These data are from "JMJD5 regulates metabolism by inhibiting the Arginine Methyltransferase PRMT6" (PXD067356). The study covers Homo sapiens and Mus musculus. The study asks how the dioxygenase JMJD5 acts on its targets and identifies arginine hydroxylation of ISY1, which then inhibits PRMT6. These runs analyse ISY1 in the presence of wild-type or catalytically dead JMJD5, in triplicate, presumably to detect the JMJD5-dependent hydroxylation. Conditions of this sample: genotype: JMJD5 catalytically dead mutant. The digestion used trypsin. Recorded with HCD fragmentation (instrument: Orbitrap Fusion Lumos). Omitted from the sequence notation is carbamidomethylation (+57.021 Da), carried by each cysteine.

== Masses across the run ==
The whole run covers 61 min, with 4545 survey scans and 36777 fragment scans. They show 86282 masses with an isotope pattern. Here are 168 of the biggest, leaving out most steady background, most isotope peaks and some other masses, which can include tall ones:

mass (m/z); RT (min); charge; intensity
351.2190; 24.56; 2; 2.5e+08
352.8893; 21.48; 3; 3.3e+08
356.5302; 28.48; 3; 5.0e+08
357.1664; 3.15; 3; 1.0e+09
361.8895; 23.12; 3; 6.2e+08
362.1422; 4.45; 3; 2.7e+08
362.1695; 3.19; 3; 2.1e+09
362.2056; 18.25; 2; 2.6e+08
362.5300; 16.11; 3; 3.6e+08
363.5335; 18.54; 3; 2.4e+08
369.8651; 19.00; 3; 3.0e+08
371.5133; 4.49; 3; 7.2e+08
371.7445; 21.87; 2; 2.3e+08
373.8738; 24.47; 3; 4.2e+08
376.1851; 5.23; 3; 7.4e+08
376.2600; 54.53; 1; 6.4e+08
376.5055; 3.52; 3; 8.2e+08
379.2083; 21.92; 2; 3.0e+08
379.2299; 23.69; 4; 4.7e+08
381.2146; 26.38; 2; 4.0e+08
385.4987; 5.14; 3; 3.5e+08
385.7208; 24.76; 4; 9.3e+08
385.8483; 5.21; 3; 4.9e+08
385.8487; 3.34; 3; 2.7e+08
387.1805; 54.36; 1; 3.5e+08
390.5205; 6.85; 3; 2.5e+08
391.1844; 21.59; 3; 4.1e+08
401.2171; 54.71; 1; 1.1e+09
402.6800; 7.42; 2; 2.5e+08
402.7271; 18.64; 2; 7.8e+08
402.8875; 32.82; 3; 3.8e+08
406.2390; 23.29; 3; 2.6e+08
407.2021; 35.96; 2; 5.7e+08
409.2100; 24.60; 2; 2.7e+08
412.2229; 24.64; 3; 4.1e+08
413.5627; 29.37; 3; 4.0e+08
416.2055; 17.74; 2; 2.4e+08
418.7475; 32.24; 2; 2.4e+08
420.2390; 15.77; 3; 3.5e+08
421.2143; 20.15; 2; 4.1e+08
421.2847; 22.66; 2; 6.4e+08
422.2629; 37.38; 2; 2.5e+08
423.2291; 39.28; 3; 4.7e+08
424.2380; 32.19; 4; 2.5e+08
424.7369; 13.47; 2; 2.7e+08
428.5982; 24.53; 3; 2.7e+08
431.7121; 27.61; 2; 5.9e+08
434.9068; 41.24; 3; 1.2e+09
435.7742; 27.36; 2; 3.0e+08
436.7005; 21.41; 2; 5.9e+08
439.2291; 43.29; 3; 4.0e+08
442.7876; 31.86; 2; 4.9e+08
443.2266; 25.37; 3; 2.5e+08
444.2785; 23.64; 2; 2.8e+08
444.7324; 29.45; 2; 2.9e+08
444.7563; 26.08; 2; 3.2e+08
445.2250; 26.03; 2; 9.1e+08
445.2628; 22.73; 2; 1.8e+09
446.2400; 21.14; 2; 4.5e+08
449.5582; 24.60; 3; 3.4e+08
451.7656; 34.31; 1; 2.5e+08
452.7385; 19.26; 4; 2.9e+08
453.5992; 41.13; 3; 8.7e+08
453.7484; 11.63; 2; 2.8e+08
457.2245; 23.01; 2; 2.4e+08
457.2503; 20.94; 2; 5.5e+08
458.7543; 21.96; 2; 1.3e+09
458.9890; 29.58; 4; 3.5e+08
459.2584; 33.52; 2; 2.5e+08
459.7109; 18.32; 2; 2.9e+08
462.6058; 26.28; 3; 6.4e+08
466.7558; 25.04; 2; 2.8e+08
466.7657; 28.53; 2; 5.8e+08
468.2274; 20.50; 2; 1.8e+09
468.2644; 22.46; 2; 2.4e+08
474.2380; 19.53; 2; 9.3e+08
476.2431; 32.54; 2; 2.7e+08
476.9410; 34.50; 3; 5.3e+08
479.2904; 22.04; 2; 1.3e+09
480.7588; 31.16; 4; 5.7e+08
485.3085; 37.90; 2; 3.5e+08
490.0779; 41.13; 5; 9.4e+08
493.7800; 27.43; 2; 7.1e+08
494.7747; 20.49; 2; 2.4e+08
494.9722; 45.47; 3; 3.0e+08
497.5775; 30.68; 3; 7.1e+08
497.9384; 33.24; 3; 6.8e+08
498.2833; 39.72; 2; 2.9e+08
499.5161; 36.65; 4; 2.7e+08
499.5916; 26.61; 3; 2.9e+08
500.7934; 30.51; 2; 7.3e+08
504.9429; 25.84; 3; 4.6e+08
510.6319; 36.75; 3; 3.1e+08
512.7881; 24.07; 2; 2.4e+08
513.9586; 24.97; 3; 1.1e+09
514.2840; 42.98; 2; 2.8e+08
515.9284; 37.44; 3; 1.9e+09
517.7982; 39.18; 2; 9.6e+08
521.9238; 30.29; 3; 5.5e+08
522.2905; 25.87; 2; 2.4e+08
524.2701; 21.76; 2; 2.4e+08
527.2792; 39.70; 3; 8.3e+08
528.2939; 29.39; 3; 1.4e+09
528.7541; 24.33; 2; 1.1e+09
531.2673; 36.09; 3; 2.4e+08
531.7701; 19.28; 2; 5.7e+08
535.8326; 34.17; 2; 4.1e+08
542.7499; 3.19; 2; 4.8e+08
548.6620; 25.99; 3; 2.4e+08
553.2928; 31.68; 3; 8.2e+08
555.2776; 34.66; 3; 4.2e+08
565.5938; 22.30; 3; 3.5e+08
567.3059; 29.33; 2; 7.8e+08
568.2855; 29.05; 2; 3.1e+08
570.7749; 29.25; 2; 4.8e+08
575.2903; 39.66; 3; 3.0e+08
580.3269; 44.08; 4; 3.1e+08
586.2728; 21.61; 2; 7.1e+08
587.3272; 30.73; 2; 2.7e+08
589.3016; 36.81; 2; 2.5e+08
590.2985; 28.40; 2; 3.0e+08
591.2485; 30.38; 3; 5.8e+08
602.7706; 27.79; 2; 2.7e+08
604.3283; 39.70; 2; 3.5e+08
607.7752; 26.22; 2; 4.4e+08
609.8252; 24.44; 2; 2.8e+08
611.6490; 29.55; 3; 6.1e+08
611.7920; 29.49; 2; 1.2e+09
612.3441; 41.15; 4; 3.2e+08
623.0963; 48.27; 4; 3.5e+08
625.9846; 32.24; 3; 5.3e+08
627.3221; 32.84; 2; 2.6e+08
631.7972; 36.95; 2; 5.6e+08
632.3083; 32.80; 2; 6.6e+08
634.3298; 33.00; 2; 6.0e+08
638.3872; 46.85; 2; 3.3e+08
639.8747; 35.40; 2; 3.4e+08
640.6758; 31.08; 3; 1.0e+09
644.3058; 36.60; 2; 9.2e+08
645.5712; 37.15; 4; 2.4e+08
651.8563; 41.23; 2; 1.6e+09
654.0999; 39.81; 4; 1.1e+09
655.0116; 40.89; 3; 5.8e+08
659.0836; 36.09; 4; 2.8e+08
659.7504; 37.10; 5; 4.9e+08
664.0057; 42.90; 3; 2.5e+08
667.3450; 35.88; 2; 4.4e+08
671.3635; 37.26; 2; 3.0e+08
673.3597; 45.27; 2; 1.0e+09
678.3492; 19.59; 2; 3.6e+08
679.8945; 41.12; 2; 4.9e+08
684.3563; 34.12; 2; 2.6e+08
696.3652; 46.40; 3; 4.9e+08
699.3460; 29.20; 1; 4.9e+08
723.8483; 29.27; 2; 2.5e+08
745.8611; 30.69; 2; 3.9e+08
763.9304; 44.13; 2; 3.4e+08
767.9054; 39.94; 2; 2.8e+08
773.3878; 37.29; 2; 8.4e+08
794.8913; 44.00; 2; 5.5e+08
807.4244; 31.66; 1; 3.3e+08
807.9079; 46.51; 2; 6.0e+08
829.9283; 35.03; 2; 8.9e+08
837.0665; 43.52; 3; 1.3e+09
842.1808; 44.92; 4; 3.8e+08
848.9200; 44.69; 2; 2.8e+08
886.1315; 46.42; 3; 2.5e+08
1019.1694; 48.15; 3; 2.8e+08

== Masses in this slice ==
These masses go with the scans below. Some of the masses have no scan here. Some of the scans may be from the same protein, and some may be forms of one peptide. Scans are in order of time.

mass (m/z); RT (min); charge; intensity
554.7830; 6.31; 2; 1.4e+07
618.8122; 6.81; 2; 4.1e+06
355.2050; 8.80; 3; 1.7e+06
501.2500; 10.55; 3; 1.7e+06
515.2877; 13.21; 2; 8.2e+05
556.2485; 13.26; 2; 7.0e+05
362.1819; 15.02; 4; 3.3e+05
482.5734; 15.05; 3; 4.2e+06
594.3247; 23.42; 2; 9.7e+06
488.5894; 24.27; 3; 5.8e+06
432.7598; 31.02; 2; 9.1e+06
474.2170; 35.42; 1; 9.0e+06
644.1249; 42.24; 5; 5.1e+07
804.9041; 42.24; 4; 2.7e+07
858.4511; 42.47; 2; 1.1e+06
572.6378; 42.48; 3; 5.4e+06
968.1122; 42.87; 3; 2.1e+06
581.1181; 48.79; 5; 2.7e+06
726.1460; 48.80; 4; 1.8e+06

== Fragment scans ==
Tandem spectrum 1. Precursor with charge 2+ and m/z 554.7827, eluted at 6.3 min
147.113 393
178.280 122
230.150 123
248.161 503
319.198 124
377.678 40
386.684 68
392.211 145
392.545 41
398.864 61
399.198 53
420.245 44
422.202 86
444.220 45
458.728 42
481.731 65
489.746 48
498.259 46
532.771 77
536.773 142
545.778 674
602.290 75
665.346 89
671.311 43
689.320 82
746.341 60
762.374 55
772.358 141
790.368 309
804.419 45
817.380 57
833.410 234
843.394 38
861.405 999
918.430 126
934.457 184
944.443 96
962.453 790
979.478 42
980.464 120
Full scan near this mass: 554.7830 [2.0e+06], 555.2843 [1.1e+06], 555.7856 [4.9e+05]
Peptide: (ac)-ASSRASSTATK [confident]
Labelled peaks: 147.113 (y1) | 248.161 (y2) | 319.198 (y3) | 420.245 (y4) | 665.346 (y7) | 498.259 (y10^2+) | 444.220 (b4) | 602.290 (b6) | 689.320 (b7) | 790.368 (b8) | 861.405 (b9) | 962.453 (b10) | 481.731 (b10^2+) | 230.150 (y2-H2O) | 804.419 (y8-NH3) | 489.746 (y10-NH3^2+) | 671.311 (b7-H2O) | 772.358 (b8-H2O) | 386.684 (b8-H2O^2+) | 843.394 (b9-H2O) | 422.202 (b9-H2O^2+) | 944.443 (b10-H2O) | 762.374 (a8) | 833.410 (a9) | 934.457 (a10) | 545.778 (parent-H2O^2+)

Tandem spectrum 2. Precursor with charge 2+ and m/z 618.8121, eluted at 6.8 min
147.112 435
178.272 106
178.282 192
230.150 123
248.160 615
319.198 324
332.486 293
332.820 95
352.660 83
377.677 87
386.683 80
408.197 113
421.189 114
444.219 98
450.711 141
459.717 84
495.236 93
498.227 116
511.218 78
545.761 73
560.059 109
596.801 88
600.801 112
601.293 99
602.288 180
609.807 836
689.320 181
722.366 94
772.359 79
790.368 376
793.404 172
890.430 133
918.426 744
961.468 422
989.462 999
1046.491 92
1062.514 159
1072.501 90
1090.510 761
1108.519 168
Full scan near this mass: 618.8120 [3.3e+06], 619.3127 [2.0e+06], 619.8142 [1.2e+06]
Peptide: (ac)-ASSRASSTQATK [confident]
Labelled peaks: 147.112 (y1) | 248.160 (y2) | 319.198 (y3) | 722.366 (y7) | 793.404 (y8) | 444.219 (b4) | 602.288 (b6) | 689.320 (b7) | 790.368 (b8) | 918.426 (b9) | 459.717 (b9^2+) | 989.462 (b10) | 495.236 (b10^2+) | 1090.510 (b11) | 545.761 (b11^2+) | 230.150 (y2-H2O) | 498.227 (b5-NH3) | 772.359 (b8-H2O) | 386.683 (b8-H2O^2+) | 450.711 (b9-H2O^2+) | 1072.501 (b11-H2O) | 890.430 (a9) | 961.468 (a10) | 1062.514 (a11) | 609.807 (parent-H2O^2+)

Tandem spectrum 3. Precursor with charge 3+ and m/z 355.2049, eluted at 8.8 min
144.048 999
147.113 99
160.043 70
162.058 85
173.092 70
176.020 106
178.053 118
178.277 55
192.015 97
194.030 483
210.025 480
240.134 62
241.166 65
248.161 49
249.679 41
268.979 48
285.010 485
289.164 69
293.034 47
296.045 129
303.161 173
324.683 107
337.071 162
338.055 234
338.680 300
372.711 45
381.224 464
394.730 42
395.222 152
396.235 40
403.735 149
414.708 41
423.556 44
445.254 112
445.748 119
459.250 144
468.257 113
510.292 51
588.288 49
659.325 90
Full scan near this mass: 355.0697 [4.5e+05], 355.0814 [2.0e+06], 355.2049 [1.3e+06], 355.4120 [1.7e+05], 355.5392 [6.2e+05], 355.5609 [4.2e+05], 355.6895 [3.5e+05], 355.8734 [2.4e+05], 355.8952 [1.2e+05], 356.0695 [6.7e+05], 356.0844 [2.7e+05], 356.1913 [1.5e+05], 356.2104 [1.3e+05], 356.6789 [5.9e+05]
Peptide: RYREAIQK [confident]
Labelled peaks: 147.113 (y1) | 303.161 (b4^2+) | 338.680 (b5^2+) | 395.222 (b6^2+) | 459.250 (b7^2+) | 588.288 (b4-NH3) | 659.325 (b5-NH3)

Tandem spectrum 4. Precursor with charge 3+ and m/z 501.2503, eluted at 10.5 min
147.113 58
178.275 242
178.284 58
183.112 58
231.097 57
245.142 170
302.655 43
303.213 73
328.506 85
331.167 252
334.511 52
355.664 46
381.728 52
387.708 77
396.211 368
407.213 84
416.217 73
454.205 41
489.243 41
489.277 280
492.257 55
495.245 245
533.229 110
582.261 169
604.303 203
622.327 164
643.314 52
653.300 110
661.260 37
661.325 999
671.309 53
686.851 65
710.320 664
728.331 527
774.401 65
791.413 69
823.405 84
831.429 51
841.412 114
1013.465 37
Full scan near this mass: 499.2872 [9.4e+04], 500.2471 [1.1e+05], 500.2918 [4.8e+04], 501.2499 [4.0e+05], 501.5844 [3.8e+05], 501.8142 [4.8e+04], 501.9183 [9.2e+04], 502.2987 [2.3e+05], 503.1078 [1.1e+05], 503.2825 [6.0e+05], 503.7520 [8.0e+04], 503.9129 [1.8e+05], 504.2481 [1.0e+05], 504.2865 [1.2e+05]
Peptide: EEGRAGAGLGDGERK [confident]
Labelled peaks: 147.113 (y1) | 303.213 (y2) | 489.277 (y4) | 245.142 (y4^2+) | 604.303 (y5) | 302.655 (y5^2+) | 661.325 (y6) | 331.167 (y6^2+) | 774.401 (y7) | 387.708 (y7^2+) | 831.429 (y8) | 416.217 (y8^2+) | 396.211 (y12^3+) | 622.327 (y13^2+) | 686.851 (y14^2+) | 671.309 (b7) | 728.331 (b8) | 841.412 (b9) | 1013.465 (b11) | 643.314 (y6-H2O) | 407.213 (y8-H2O^2+) | 454.205 (b4-H2O) | 582.261 (b6-H2O) | 653.300 (b7-H2O) | 710.320 (b8-H2O) | 355.664 (b8-H2O^2+) | 823.405 (b9-H2O) | 231.097 (a2) | 495.245 (parent-H2O^3+)

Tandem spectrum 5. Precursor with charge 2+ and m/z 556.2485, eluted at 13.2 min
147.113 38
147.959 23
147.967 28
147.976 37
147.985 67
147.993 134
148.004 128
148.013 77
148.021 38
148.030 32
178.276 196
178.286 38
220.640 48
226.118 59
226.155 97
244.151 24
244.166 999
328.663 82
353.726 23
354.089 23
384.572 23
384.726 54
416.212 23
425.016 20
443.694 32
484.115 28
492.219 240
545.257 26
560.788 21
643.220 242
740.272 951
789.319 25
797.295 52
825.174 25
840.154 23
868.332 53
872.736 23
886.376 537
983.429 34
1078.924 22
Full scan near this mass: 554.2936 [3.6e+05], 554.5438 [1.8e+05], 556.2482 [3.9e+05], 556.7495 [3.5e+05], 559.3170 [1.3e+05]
Peptide: AGPPEDEGDPK [confident]
Labelled peaks: 147.113 (y1) | 244.166 (y2) | 416.212 (y4) | 545.257 (y5) | 789.319 (y7) | 886.376 (y8) | 443.694 (y8^2+) | 983.429 (y9) | 492.219 (y9^2+) | 226.118 (b3) | 868.332 (b9) | 226.155 (y2-H2O) | 643.220 (int. PEDEGD)

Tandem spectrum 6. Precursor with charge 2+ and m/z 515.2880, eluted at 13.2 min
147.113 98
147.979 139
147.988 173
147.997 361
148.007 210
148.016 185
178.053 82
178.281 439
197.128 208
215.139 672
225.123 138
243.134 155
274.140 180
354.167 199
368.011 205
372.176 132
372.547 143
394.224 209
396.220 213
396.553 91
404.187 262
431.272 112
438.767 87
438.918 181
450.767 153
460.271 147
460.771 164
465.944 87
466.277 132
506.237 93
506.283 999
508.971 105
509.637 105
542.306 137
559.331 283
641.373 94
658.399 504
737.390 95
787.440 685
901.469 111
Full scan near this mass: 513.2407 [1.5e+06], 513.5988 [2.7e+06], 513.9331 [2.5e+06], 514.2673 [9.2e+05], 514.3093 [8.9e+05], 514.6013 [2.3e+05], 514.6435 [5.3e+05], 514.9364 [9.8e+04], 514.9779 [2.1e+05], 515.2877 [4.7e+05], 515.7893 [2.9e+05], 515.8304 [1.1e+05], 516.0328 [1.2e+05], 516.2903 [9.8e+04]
Peptide: ELEVQRQK [confident]
Labelled peaks: 147.113 (y1) | 431.272 (y3) | 559.331 (y4) | 658.399 (y5) | 787.440 (y6) | 394.224 (y6^2+) | 450.767 (y7^2+) | 243.134 (b2) | 372.176 (b3) | 542.306 (y4-NH3) | 641.373 (y5-NH3) | 225.123 (b2-H2O) | 354.167 (b3-H2O) | 737.390 (b6-H2O) | 215.139 (a2) | 506.283 (parent-H2O^2+)

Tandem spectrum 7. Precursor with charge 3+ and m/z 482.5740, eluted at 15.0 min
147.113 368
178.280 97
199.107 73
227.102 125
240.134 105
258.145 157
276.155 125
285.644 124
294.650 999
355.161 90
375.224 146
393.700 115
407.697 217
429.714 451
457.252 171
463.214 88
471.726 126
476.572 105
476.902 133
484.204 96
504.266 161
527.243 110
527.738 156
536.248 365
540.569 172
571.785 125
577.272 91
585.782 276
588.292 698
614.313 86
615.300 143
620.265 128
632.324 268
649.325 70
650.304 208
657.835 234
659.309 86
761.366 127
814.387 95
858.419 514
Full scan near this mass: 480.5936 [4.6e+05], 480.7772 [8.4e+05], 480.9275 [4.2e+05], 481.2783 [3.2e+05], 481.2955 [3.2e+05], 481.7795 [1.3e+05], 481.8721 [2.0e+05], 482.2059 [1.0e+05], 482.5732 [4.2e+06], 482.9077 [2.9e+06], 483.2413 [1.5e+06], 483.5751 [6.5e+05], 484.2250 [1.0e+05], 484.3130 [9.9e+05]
Peptide: MGRKDPEQEVEK [confident]
Labelled peaks: 147.113 (y1) | 276.155 (y2) | 375.224 (y3) | 504.266 (y4) | 632.324 (y5) | 761.366 (y6) | 858.419 (y7) | 429.714 (y7^2+) | 657.835 (y11^2+) | 588.292 (b5) | 294.650 (b5^2+) | 814.387 (b7) | 407.697 (b7^2+) | 471.726 (b8^2+) | 536.248 (b9^2+) | 585.782 (b10^2+) | 650.304 (b11^2+) | 258.145 (y2-H2O) | 614.313 (y5-H2O) | 615.300 (y5-NH3) | 649.325 (y11-NH3^2+) | 285.644 (b5-H2O^2+) | 463.214 (b8-NH3^2+) | 527.243 (b9-H2O^2+) | 527.738 (b9-NH3^2+) | 577.272 (b10-NH3^2+) | 476.572 (parent-H2O^3+) | 476.902 (parent-NH3^3+) | 199.107 (int. PE-CO) | 227.102 (int. PE) | 355.161 (int. PEQ) | 457.252 (int. GRKD) | 484.204 (int. PEQE)

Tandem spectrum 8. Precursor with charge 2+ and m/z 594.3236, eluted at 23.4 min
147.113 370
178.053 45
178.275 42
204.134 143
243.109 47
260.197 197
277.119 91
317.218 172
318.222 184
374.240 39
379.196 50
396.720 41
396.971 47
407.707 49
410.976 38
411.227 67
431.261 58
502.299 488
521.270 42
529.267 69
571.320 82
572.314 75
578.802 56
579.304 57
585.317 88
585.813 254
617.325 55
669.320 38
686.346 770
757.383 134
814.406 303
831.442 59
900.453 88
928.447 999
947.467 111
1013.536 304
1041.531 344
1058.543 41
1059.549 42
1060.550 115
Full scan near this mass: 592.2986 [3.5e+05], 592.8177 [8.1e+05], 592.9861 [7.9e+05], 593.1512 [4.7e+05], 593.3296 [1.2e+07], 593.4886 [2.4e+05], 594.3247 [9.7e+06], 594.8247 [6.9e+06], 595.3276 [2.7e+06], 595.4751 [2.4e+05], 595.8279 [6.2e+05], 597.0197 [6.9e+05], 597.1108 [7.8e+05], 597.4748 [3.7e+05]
Peptide: none found

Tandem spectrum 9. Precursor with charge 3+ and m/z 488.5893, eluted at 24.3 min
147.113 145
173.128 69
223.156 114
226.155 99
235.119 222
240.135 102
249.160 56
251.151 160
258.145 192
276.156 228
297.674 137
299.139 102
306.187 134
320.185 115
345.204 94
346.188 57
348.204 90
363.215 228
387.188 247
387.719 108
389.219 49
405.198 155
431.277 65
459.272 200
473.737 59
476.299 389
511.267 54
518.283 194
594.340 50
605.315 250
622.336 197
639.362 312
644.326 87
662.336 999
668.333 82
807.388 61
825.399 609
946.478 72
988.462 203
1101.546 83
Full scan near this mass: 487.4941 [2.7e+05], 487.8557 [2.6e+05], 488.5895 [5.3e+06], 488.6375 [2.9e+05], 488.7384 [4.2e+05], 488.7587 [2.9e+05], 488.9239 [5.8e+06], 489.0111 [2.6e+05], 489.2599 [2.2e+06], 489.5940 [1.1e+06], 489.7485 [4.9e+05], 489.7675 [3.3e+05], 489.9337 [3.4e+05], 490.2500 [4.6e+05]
Peptide: KPHIYYGSLEEK [confident]
Labelled peaks: 147.113 (y1) | 276.156 (y2) | 405.198 (y3) | 518.283 (y4) | 605.315 (y5) | 662.336 (y6) | 825.399 (y7) | 988.462 (y8) | 1101.546 (y9) | 668.333 (y11^2+) | 226.155 (b2) | 363.215 (b3) | 476.299 (b4) | 639.362 (b5) | 320.185 (b5^2+) | 946.478 (b8) | 258.145 (y2-H2O) | 387.188 (y3-H2O) | 644.326 (y6-H2O) | 807.388 (y7-H2O) | 345.204 (b3-H2O) | 346.188 (b3-NH3) | 459.272 (b4-NH3) | 622.336 (b5-NH3) | 223.156 (int. HI-CO) | 235.119 (int. PH) | 251.151 (int. HI) | 348.204 (int. PHI) | 511.267 (int. PHIY)

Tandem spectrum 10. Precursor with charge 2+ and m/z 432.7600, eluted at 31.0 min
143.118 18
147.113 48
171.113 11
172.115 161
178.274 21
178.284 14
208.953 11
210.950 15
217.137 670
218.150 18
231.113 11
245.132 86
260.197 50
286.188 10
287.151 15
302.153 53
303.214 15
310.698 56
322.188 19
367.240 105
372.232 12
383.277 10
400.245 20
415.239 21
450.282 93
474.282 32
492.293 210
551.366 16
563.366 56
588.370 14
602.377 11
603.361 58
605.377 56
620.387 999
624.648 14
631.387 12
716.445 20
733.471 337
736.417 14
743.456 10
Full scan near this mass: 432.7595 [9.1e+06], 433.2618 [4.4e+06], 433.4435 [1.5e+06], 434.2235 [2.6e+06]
Peptide: MLGLFRK [confident]
Labelled peaks: 147.113 (y1) | 303.214 (y2) | 450.282 (y3) | 563.366 (y4) | 620.387 (y5) | 310.698 (y5^2+) | 733.471 (y6) | 367.240 (y6^2+) | 245.132 (b2) | 302.153 (b3) | 415.239 (b4) | 286.188 (y2-NH3) | 603.361 (y5-NH3) | 716.445 (y6-NH3) | 217.137 (a2) | 143.118 (int. LG-CO) | 171.113 (int. LG) | 474.282 (int. GLFR)

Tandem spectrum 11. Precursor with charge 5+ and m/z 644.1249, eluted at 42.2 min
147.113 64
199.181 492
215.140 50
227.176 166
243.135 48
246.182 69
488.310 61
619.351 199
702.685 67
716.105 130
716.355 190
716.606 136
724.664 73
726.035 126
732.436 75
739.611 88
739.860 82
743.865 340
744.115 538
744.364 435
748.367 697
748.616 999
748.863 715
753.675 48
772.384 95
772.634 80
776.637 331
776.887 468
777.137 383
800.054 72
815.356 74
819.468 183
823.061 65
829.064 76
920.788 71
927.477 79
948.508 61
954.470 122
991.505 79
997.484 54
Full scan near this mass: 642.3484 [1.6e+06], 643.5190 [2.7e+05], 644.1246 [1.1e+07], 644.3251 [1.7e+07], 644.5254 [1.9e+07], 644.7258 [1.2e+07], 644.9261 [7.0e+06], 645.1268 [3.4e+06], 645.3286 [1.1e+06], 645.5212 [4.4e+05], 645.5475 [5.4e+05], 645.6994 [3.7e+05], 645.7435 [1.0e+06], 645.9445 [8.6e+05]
Peptide: LLETTDRPDGHQNNLRSSAYESLMEIVK [confident]
Labelled peaks: 147.113 (y1) | 246.182 (y2) | 488.310 (y4) | 619.351 (y5) | 732.436 (y6) | 819.468 (y7) | 948.508 (y8) | 927.477 (y16^2+) | 991.505 (y17^2+) | 726.035 (y19^3+) | 920.788 (y24^3+) | 954.470 (y25^3+) | 997.484 (y26^3+) | 227.176 (b2) | 702.685 (b19^3+) | 800.054 (b21^3+) | 829.064 (b22^3+) | 199.181 (a2)

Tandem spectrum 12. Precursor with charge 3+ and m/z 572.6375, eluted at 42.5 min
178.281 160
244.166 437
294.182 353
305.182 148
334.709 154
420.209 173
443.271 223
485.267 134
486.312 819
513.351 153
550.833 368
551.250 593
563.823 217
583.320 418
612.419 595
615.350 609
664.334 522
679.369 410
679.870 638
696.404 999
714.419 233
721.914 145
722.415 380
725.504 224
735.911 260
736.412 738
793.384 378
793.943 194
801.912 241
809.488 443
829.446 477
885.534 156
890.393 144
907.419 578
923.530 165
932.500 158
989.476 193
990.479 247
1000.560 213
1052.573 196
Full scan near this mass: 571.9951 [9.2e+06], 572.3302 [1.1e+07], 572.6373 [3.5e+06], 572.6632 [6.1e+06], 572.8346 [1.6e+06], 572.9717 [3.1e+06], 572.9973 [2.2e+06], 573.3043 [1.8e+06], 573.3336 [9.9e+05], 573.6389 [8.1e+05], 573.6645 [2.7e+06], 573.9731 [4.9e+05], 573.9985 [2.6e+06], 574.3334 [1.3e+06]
Peptide: IPRSELLNELMDSAK [confident]
Labelled peaks: 305.182 (y3) | 420.209 (y4) | 551.250 (y5) | 664.334 (y6) | 793.384 (y7) | 907.419 (y8) | 801.912 (y14^2+) | 583.320 (b5) | 696.404 (b6) | 809.488 (b7) | 923.530 (b8) | 1052.573 (b9) | 890.393 (y8-NH3)

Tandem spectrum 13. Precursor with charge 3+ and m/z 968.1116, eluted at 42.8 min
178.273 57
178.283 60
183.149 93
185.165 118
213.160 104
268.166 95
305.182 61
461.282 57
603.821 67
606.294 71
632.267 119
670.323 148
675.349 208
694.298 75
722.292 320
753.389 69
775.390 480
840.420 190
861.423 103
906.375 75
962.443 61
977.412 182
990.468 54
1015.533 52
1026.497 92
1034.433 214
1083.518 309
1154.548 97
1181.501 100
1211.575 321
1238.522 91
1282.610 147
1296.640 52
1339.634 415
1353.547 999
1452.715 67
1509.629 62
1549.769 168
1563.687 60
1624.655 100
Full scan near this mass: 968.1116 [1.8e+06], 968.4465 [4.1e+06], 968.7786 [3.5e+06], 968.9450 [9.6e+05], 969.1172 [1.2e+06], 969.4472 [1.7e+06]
Peptide: (ac)-MDRNYPSAGFGDPLGAGAGWSYERSAK [confident]
Labelled peaks: 305.182 (y3) | 461.282 (y4) | 753.389 (y6) | 840.420 (y7) | 1026.497 (y8) | 1083.518 (y9) | 1154.548 (y10) | 1211.575 (y11) | 606.294 (y11^2+) | 1282.610 (y12) | 1339.634 (y13) | 670.323 (y13^2+) | 1452.715 (y14) | 1549.769 (y15) | 775.390 (y15^2+) | 722.292 (b5) | 906.375 (b7) | 977.412 (b8) | 1034.433 (b9) | 1181.501 (b10) | 1238.522 (b11) | 1353.547 (b12) | 1563.687 (b14) | 990.468 (y20-NH3^2+) | 694.298 (a5) | 962.443 (parent-NH3^3+) | 268.166 (int. PLG)
Looks chimeric with: VIVDGSDMEEWPCIASK, 2+, precursor 968.45. Ions: 213.160 (b2) | 675.349 (y6) | 861.423 (y7) | 1509.629 (y13) | 1624.655 (y14)

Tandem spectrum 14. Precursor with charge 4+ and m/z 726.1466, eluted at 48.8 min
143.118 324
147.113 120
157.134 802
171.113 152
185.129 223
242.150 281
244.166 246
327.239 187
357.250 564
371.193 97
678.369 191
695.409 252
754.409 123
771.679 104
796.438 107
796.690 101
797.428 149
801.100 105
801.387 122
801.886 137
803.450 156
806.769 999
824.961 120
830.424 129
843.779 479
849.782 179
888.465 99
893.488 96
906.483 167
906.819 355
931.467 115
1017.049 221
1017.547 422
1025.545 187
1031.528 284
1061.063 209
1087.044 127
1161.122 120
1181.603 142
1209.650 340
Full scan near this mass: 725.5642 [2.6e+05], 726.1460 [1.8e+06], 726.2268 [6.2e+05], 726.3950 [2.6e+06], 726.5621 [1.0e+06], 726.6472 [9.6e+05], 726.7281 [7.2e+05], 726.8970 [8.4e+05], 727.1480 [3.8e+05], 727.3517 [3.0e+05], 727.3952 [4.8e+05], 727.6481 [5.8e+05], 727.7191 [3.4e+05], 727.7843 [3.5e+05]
Peptide: AIGIEPSLATYHHIIRLFDQPGDPLK [confident]
Labelled peaks: 147.113 (y1) | 357.250 (y3) | 754.409 (y7) | 824.961 (y14^2+) | 893.488 (y15^2+) | 1025.545 (y17^2+) | 1061.063 (y18^2+) | 1161.122 (y20^2+) | 1209.650 (y21^2+) | 806.769 (y21^3+) | 849.782 (y22^3+) | 906.483 (y24^3+) | 185.129 (b2) | 242.150 (b3) | 157.134 (a2) | 143.118 (int. IG-CO) | 171.113 (int. IG) | 906.819 (y24^3+ iso1)

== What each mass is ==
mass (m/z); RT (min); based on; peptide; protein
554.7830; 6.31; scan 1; (ac)-ASSRASSTATK; a variant or close relative of PRPF4
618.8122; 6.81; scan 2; (ac)-ASSRASSTQATK; PRPF4
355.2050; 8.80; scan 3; RYREAIQK; TTC33
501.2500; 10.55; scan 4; EEGRAGAGLGDGERK; SRRT
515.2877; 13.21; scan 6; ELEVQRQK; GIGYF2
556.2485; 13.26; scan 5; AGPPEDEGDPK; PRR12
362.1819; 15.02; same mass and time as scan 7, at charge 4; MGRKDPEQEVEK; SRRT
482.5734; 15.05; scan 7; MGRKDPEQEVEK; SRRT
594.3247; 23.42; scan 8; unknown; -
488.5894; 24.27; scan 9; KPHIYYGSLEEK; PRPF4
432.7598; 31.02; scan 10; MLGLFRK; PTCD3
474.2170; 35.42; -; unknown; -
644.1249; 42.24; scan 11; LLETTDRPDGHQNNLRSSAYESLMEIVK; KPNB1
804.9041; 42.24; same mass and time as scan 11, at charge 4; LLETTDRPDGHQNNLRSSAYESLMEIVK; KPNB1
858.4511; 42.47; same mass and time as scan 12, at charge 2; IPRSELLNELMDSAK; PTCD3
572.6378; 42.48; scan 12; IPRSELLNELMDSAK; PTCD3
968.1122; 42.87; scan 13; (ac)-MDRNYPSAGFGDPLGAGAGWSYERSAK; PRR12
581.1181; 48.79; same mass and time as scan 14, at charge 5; AIGIEPSLATYHHIIRLFDQPGDPLK; PTCD3
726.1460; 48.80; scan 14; AIGIEPSLATYHHIIRLFDQPGDPLK; PTCD3

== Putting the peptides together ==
- Scans 1, 2 and 9: 3 peptides of U4/U6 small nuclear ribonucleoprotein Prp4 (PRPF4, O43172) or of its close relatives.
- Scans 4 and 7: 2 peptides of Serrate RNA effector molecule homolog (SRRT, Q9BXP5). These scans cover residues 287-301 and 688-699 of its 876 residues.
- Scans 5 and 13: 2 peptides of Proline-rich protein 12 (PRR12, Q9ULL5). These scans cover residues 1-27 and 965-975 of its 2036 residues.
- Scans 10, 12 and 14: 3 peptides of Small ribosomal subunit protein mS39 (PTCD3, Q96EY7). These scans cover residues 362-387, 595-601 and 605-619 of its 689 residues.